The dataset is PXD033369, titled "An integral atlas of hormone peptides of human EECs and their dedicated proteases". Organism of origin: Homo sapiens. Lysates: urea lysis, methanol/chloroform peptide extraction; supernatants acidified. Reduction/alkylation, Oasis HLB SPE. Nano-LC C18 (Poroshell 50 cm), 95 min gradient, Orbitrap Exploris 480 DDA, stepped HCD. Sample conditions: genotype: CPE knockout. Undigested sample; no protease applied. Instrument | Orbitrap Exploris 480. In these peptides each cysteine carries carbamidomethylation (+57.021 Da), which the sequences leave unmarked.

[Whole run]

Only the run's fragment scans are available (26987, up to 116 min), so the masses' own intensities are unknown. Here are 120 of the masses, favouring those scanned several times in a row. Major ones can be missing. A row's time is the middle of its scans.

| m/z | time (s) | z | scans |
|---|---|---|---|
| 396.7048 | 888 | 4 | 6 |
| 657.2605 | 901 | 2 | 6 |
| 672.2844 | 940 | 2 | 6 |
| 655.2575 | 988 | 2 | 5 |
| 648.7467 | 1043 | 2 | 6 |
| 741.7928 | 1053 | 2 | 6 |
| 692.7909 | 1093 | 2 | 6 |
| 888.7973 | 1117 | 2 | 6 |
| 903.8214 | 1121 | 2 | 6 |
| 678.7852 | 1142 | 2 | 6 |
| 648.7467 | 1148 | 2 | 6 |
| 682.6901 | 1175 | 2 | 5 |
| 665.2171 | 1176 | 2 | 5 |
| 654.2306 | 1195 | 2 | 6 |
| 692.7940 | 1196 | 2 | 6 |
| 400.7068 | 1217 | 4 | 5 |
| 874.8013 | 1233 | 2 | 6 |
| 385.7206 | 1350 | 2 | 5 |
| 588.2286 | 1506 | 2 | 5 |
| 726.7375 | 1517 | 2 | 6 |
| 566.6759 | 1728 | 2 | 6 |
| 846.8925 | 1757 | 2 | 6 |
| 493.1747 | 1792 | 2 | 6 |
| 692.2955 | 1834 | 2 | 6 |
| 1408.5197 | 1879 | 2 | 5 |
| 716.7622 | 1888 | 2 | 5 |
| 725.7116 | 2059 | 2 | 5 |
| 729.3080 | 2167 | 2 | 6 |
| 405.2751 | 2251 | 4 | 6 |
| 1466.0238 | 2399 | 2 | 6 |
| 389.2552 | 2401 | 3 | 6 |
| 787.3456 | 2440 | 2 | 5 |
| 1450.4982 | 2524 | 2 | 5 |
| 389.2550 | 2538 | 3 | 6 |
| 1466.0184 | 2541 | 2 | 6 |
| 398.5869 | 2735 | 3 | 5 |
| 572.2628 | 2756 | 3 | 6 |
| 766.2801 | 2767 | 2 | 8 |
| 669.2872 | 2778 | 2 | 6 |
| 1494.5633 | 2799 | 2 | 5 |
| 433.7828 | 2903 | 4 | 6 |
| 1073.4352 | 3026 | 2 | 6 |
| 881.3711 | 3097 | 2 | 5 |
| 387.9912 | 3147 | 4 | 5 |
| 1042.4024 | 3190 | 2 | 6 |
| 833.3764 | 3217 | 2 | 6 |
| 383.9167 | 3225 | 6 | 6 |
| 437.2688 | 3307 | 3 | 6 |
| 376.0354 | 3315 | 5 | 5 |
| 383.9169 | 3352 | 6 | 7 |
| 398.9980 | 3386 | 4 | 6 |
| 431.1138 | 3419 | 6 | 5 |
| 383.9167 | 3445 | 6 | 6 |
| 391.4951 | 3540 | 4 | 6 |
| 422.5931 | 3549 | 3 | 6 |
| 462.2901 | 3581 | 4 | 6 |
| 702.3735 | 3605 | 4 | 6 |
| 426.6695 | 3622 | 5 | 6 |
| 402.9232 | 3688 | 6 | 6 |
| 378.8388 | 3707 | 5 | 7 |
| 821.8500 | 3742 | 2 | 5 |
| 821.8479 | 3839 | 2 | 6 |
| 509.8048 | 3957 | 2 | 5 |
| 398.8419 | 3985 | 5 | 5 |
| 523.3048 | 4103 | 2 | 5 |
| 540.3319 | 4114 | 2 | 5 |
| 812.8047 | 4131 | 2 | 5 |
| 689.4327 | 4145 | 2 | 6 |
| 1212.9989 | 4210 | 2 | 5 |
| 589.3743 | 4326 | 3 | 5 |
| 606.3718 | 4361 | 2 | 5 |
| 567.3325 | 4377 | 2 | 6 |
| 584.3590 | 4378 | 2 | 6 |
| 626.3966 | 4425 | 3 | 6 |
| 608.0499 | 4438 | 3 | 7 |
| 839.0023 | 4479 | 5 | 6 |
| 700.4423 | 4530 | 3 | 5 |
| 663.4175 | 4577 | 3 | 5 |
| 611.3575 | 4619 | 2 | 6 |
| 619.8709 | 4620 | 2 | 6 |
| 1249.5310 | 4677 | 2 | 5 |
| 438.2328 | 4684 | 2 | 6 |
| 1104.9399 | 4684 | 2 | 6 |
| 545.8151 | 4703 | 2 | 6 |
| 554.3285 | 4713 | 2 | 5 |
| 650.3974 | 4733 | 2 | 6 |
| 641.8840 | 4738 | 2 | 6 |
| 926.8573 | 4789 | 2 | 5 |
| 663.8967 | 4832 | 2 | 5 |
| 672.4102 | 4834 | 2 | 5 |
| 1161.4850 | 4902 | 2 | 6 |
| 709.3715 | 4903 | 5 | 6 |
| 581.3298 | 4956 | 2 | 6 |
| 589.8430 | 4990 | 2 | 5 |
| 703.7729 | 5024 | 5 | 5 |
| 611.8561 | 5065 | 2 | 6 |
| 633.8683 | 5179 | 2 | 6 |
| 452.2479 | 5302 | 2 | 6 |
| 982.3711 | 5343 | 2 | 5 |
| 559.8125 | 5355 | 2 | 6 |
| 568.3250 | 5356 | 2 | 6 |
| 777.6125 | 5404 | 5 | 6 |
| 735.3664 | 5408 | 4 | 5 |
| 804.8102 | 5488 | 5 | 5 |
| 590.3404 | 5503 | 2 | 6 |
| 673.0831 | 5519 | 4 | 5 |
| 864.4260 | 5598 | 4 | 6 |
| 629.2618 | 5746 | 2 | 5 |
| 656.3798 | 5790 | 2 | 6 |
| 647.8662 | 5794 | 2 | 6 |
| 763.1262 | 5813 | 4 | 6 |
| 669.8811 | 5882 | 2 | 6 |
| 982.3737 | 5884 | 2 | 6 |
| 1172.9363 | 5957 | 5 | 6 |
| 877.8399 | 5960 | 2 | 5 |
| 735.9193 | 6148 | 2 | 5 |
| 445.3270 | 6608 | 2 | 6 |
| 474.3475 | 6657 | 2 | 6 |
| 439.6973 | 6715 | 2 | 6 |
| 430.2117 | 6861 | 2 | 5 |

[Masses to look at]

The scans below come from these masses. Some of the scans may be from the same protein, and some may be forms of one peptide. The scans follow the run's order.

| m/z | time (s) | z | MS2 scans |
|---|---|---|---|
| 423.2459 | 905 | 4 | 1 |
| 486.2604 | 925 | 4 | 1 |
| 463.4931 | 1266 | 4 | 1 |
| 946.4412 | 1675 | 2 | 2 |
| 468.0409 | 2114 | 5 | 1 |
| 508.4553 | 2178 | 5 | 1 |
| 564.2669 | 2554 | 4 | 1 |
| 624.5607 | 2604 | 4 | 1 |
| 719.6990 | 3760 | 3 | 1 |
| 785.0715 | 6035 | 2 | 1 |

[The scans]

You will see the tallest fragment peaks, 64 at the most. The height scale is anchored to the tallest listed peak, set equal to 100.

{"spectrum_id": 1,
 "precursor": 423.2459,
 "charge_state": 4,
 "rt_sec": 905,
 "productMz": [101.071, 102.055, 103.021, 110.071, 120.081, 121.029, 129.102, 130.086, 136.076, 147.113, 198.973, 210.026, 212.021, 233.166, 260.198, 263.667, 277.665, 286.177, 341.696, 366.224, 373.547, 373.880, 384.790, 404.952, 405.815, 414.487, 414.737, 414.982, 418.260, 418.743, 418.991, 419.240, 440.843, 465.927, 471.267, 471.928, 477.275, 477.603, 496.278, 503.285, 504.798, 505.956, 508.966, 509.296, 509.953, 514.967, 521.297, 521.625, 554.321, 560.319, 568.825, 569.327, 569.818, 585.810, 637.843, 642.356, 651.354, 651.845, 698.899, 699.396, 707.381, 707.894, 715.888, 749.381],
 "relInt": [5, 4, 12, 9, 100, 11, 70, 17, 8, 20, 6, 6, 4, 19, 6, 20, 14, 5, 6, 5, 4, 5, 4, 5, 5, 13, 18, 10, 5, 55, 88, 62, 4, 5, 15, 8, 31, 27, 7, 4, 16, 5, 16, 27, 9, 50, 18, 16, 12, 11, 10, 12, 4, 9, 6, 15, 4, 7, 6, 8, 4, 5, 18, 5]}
Peptide call: FIRHQSDRYVKIK (near certain)
Ion assignments: imm. Q at 101.071; imm. H at 110.071; imm. F at 120.081; y1-H2O+ at 129.102; y1-NH3+ at 130.086; imm. Y at 136.076; y1+ at 147.113; a2+ at 233.166; y2+ at 260.198; b4++ at 277.665; b5++ at 341.696; p-H2O++++ at 418.743; p-NH3++++ at 418.991; internal RYV at 419.240; y11+++ at 477.275; y8-NH3++ at 496.278; y8++ at 504.798; y12+++ at 514.967; b4+ at 554.321; y9-NH3++ at 560.319; y9++ at 568.825; y9++ M+1 at 569.327; b10++ at 651.845; b11-NH3++ at 707.381; b11++ at 715.888

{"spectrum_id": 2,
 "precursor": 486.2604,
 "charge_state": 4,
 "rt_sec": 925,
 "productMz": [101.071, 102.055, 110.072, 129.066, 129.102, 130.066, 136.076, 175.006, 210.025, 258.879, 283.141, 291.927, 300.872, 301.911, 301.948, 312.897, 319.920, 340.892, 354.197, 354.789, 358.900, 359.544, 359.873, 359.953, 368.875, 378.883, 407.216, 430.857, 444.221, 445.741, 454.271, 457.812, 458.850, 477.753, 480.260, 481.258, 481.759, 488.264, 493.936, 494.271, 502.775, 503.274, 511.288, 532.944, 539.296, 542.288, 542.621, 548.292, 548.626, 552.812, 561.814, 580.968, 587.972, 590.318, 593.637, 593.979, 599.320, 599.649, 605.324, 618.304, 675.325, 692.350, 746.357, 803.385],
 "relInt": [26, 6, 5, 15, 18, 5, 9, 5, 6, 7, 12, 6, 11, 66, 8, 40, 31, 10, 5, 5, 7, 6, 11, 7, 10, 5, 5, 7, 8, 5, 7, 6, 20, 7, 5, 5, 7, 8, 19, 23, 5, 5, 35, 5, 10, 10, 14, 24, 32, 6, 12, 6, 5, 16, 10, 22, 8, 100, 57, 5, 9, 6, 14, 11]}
Peptide call: KRPKPGGWNTGGSRYPGQ-[-0.9840] (very likely)
Ion assignments: imm. Q at 101.071; y1-NH3+ at 129.066; imm. Y at 136.076; y3-NH3+ at 283.141; b8++ at 454.271; p-H2O++++ at 481.759; b14+++ at 493.936; b14+++ M+1 at 494.271; b9-NH3++ at 502.775; b9-NH3++ M+1 at 503.274; b9++ at 511.288; b15+++ at 548.292; b15+++ M+1 at 548.626; b10-H2O++ at 552.812; b10++ at 561.814; b11++ at 590.318; b17+++ at 599.649; y7-NH3+ at 746.357; y8-NH3+ at 803.385

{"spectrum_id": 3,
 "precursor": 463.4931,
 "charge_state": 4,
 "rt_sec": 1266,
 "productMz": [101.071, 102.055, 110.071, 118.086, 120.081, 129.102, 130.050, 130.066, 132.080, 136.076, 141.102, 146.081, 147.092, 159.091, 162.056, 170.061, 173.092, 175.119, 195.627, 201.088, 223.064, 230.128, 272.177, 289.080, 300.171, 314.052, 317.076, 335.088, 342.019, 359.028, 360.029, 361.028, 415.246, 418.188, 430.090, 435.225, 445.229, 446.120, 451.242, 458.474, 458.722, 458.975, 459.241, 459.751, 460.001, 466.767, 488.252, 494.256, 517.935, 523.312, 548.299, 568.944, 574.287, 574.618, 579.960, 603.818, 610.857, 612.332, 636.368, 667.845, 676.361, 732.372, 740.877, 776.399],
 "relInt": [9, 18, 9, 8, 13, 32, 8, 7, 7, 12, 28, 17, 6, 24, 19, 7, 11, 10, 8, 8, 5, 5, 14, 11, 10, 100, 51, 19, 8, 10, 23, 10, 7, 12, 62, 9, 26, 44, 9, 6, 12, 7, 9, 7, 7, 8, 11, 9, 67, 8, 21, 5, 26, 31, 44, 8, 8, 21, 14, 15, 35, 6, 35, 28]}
Peptide call: IWAEQQYEKERSKR (near certain)
Ion assignments: imm. Q at 101.071; imm. E at 102.055; imm. Y at 136.076; imm. W at 159.091; y1+ at 175.119; y3++ at 195.627; a2+ at 272.177; b2+ at 300.171; y13++++ at 435.225; y10+++ at 451.242; p-NH3++++ at 459.241; y7++ at 466.767; y11+++ at 494.256; y12+++ at 517.935; y8++ at 548.299; y13+++ at 579.960; y9-NH3++ at 603.818; y9++ at 612.332; y10-NH3++ at 667.845; y10++ at 676.361; y11-NH3++ at 732.372; y11++ at 740.877; y12++ at 776.399

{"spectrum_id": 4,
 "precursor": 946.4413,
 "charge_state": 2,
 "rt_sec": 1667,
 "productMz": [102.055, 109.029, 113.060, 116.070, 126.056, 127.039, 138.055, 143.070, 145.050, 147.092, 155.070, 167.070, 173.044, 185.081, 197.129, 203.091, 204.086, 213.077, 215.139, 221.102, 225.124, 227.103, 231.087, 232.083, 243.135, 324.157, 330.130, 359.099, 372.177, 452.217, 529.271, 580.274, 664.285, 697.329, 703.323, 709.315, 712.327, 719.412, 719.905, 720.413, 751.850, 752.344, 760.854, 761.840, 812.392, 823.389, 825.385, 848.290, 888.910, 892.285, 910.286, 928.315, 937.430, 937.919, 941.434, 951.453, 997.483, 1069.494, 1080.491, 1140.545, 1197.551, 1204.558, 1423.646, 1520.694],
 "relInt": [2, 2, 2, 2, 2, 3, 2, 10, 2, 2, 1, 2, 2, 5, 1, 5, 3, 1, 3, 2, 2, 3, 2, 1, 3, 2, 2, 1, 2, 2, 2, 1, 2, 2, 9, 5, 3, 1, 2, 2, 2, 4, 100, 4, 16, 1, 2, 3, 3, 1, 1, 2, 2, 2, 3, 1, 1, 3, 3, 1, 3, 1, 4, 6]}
Peptide call: ELEPPEQQEPGERQEP (near certain)
Ion assignments: a1+ at 102.055; y1+ at 116.070; a2+ at 215.139; b2-H2O+ at 225.124; y2-H2O+ at 227.103; b2+ at 243.135; internal EPP at 324.157; b3+ at 372.177; internal PPEQ at 452.217; y4+ at 529.271; internal PPEQQ at 580.274; y6-H2O+ at 697.329; y12-H2O++ at 703.323; internal PPEQQE at 709.315; y12++ at 712.327; b13-NH3++ at 751.850; y13-NH3++ at 752.344; y13++ at 760.854; y7+ at 812.392; b7+ at 823.389; b15++ at 888.910; p-H2O++ at 937.430; p-NH3++ at 937.919; y8+ at 941.434; b8+ at 951.453; y9+ at 1069.494; b9+ at 1080.491; y10+ at 1197.551; y12+ at 1423.646; y13+ at 1520.694

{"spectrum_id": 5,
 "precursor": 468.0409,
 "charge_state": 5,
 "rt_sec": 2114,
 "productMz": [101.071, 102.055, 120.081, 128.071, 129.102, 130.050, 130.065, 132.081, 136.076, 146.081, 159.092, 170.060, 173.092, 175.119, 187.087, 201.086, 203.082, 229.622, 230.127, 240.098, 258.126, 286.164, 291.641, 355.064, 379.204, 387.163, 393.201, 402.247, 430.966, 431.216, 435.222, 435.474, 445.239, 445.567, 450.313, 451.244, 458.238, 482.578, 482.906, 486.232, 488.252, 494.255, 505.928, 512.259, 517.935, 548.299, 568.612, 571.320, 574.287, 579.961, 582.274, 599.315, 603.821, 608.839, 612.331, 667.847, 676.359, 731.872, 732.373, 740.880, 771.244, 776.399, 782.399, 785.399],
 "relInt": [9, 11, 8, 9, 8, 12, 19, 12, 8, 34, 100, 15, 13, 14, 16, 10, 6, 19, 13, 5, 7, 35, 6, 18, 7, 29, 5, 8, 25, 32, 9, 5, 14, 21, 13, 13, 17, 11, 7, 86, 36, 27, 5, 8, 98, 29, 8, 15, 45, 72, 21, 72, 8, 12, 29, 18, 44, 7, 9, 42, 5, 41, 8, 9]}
Relative to scan 3, this peptide measures about 485.22 Da heavier. Recurring here: scan 3's y9++, y10++, y10+++, y11++, y11+++, y12++, y12+++ and y13+++. Shifted by that mass: scan 3's b2+ to 785.399 (b6+ here).
Peptide call: DDRVIWAEQQYEKERSKR (near certain)
Ion assignments: imm. Q at 101.071; imm. E at 102.055; imm. Y at 136.076; imm. W at 159.092; internal AE-CO at 173.092; y1+ at 175.119; internal AE at 201.086; internal WA at 258.126; b3+ at 387.163; b6++ at 393.201; y6++ at 402.247; y10+++ at 451.244; a4+ at 458.238; b4+ at 486.232; y11+++ at 494.255; y12+++ at 517.935; y8++ at 548.299; a5+ at 571.320; y13+++ at 579.961; b5+ at 599.315; y9-NH3++ at 603.821; y9++ at 612.331; y10-NH3++ at 667.847; y10++ at 676.359; y11-H2O++ at 731.872; y11-NH3++ at 732.373; y11++ at 740.880; y12++ at 776.399; b6+ at 785.399

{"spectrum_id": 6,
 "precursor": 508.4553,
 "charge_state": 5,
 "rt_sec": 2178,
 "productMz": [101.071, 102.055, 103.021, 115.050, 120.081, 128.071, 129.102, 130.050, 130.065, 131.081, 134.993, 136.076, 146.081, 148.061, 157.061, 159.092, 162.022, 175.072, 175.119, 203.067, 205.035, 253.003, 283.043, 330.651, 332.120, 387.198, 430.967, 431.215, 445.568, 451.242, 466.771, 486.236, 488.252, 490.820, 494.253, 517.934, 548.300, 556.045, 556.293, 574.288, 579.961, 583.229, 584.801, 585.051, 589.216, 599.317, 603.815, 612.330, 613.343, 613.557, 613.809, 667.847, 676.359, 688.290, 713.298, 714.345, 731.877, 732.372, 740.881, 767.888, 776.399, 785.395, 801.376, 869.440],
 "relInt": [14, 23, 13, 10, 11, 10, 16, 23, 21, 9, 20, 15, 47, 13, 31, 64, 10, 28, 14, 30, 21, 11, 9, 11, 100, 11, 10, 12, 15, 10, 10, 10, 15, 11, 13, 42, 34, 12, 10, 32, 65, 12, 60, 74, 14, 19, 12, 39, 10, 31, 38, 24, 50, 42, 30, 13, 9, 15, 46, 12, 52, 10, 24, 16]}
Compared with scan 5, the neutral mass is about 202.07 Da heavier. The peaks in common include that scan's y9++, y10++, y10+++, y11++, y11+++, y12++, y12+++ and y13+++. Shifted by that mass: scan 5's b4+ to 688.290 (b6+ here), b5+ to 801.376 (b7+ here).
Peptide call: SDDDRVIWAEQQYEKERSKR (near certain)
Ion assignments: imm. Q at 101.071; imm. E at 102.055; imm. Y at 136.076; imm. W at 159.092; a2+ at 175.072; y1+ at 175.119; b2+ at 203.067; y10+++ at 451.242; y7++ at 466.771; y11+++ at 494.253; y12+++ at 517.934; y8++ at 548.300; y13+++ at 579.961; y9-NH3++ at 603.815; y9++ at 612.330; y10-NH3++ at 667.847; y10++ at 676.359; b6+ at 688.290; y11-H2O++ at 731.877; y11-NH3++ at 732.372; y11++ at 740.881; y12-NH3++ at 767.888; y12++ at 776.399; b7+ at 801.376; y13++ at 869.440

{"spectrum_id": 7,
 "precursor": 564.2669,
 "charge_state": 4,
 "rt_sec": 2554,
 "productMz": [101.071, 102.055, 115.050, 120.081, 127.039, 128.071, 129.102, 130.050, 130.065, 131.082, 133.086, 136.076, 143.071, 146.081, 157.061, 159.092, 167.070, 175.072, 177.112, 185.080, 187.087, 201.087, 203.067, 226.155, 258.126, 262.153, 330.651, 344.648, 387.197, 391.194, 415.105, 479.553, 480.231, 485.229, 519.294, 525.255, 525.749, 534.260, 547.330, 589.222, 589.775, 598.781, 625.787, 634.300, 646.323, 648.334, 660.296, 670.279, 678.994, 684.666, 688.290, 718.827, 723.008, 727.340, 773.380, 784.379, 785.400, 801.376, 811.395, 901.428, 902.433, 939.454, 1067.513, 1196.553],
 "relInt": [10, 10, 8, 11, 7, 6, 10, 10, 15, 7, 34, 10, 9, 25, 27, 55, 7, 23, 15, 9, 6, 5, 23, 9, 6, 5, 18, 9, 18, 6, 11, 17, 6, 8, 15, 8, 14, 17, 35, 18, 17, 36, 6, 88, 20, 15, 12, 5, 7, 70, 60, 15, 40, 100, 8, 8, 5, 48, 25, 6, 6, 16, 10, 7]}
Relative to scan 6, the neutral mass is about 284.20 Da lighter. The peaks in common include that scan's b2+, b6+ and b7+. Moved by the same mass, divided by the ion's charge: scan 6's y10++ to 534.260 (y8++ here), y11++ to 598.781 (y9++ here), y12++ to 634.300 (y10++ here), y13++ to 727.340 (y11++ here), y13+++ to 485.229 (y11+++ here).
Peptide call: SDDDRVIWAEQQYEKERS (near certain)
Ion assignments: imm. Q at 101.071; imm. E at 102.055; imm. Y at 136.076; imm. W at 159.092; a2+ at 175.072; internal AE at 201.087; b2+ at 203.067; internal WA at 258.126; y2+ at 262.153; b6++ at 344.648; y3+ at 391.194; b4-H2O+ at 415.105; y11+++ at 485.229; y4+ at 519.294; y8-H2O++ at 525.255; y8-NH3++ at 525.749; y8++ at 534.260; b5+ at 589.222; y9-H2O++ at 589.775; y9++ at 598.781; y10-NH3++ at 625.787; y10++ at 634.300; y15+++ at 646.323; y5+ at 648.334; a6+ at 660.296; b6-H2O+ at 670.279; y16+++ at 684.666; b6+ at 688.290; y11-NH3++ at 718.827; y17+++ at 723.008; y11++ at 727.340; a7+ at 773.380; b7+ at 801.376; y6+ at 811.395; y7+ at 939.454; y8+ at 1067.513; y9+ at 1196.553

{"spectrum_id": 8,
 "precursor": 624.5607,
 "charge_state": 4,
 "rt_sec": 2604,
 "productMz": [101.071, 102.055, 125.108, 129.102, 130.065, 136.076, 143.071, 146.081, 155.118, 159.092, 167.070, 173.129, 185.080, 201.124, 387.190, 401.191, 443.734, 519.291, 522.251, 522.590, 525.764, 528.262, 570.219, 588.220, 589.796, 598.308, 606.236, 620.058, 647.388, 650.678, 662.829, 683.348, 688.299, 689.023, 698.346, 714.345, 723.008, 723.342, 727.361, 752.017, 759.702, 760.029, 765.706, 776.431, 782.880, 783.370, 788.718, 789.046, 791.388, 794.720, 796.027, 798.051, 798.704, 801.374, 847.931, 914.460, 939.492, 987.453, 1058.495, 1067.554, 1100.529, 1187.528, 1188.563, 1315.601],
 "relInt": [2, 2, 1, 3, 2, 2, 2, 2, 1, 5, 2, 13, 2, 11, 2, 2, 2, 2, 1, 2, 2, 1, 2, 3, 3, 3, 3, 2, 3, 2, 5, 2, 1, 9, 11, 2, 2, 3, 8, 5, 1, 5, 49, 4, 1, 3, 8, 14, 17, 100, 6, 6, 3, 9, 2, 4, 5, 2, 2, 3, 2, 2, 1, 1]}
Peptide call: LSDDDRVIWAEQQYEKERSK (near certain)
Ion assignments: imm. Q at 101.071; imm. E at 102.055; y1-H2O+ at 129.102; imm. Y at 136.076; imm. W at 159.092; a2+ at 173.129; b2+ at 201.124; internal EKE at 387.190; b7++ at 401.191; y4+ at 519.291; y8-NH3++ at 525.764; y9-NH3++ at 589.796; y9++ at 598.308; p-H2O++++ at 620.058; y5+ at 647.388; y15+++ at 650.678; y10++ at 662.829; y16+++ at 689.023; y11++ at 698.346; y17+++ at 727.361; y18+++ at 765.706; y6+ at 776.431; y12-NH3++ at 782.880; b7-H2O+ at 783.370; y12++ at 791.388; y19+++ at 794.720; b7+ at 801.374; y13++ at 847.931; b8+ at 914.460; y7+ at 939.492; y8+ at 1067.554; b9+ at 1100.529

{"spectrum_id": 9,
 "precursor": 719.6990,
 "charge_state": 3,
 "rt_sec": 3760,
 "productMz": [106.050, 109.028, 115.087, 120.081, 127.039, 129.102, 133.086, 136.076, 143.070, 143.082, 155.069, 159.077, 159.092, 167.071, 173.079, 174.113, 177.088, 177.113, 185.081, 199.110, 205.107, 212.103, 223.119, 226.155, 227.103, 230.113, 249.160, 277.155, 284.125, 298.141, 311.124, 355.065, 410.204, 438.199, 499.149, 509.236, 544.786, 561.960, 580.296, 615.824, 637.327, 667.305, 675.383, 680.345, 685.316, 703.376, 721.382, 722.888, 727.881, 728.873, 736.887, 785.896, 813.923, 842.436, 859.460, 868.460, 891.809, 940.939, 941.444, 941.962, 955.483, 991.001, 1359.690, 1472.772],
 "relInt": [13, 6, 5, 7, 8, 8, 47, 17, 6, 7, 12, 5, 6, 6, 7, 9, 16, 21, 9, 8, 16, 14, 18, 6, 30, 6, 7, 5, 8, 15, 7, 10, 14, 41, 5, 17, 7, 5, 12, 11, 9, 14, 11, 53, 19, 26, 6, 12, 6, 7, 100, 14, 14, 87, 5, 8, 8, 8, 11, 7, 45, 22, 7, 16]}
Peptide call: KRQFVNEWAAEIPGGPEAAS (near certain)
Ion assignments: y1+ at 106.050; internal AA-CO at 115.087; imm. F at 120.081; internal AA at 143.082; y2-H2O+ at 159.077; imm. W at 159.092; y2+ at 177.088; internal PE-CO at 199.110; internal PGG at 212.103; internal PE at 227.103; y3-H2O+ at 230.113; internal GPE at 284.125; internal PEA at 298.141; internal PGGPE at 438.199; internal PGGPEA at 509.236; b8++ at 544.786; b10++ at 615.824; y8-H2O+ at 667.305; b11++ at 680.345; y8+ at 685.316; b12-H2O++ at 727.881; b12++ at 736.887; b14++ at 813.923; b15++ at 842.436; b17++ at 955.483; b18++ at 991.001; b11+ at 1359.690; b12+ at 1472.772

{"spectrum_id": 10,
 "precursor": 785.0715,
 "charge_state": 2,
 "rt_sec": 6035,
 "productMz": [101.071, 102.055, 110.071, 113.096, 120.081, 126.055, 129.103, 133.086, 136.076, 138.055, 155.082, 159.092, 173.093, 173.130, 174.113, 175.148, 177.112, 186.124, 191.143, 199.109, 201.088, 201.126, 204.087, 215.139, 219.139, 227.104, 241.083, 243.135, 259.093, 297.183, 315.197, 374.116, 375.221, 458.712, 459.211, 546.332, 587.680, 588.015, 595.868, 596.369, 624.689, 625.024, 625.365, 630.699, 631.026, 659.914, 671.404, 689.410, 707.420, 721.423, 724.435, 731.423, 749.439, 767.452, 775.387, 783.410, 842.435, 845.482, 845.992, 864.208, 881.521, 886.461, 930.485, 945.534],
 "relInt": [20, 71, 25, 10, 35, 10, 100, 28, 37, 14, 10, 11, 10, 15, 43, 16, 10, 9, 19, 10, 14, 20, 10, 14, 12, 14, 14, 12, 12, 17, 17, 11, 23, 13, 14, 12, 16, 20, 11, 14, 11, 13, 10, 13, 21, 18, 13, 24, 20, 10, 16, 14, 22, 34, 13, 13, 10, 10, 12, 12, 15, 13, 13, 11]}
Peptide call: none found

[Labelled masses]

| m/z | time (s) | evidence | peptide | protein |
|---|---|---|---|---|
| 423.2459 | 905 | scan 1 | FIRHQSDRYVKIK | RPL32 |
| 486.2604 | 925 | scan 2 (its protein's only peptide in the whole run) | KRPKPGGWNTGGSRYPGQ-[-0.9840] | PRNP (rests on one peptide) |
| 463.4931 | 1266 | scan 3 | IWAEQQYEKERSKR | PCSK1 |
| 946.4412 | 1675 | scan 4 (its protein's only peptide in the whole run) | ELEPPEQQEPGERQEP | ITGA7 (rests on one peptide) |
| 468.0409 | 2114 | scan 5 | DDRVIWAEQQYEKERSKR | PCSK1 |
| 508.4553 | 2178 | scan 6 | SDDDRVIWAEQQYEKERSKR | PCSK1 |
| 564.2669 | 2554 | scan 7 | SDDDRVIWAEQQYEKERS | PCSK1 |
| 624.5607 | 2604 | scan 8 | LSDDDRVIWAEQQYEKERSK | PCSK1 |
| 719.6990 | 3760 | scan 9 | KRQFVNEWAAEIPGGPEAAS | PCSK1 |
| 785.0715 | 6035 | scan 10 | no label | - |

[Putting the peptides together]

- Scans 3, 5, 6, 7, 8 and 9: 6 peptides of Neuroendocrine convertase 1 (PCSK1, P29120). These scans cover residues 28-47 and 90-110 of its 753 residues.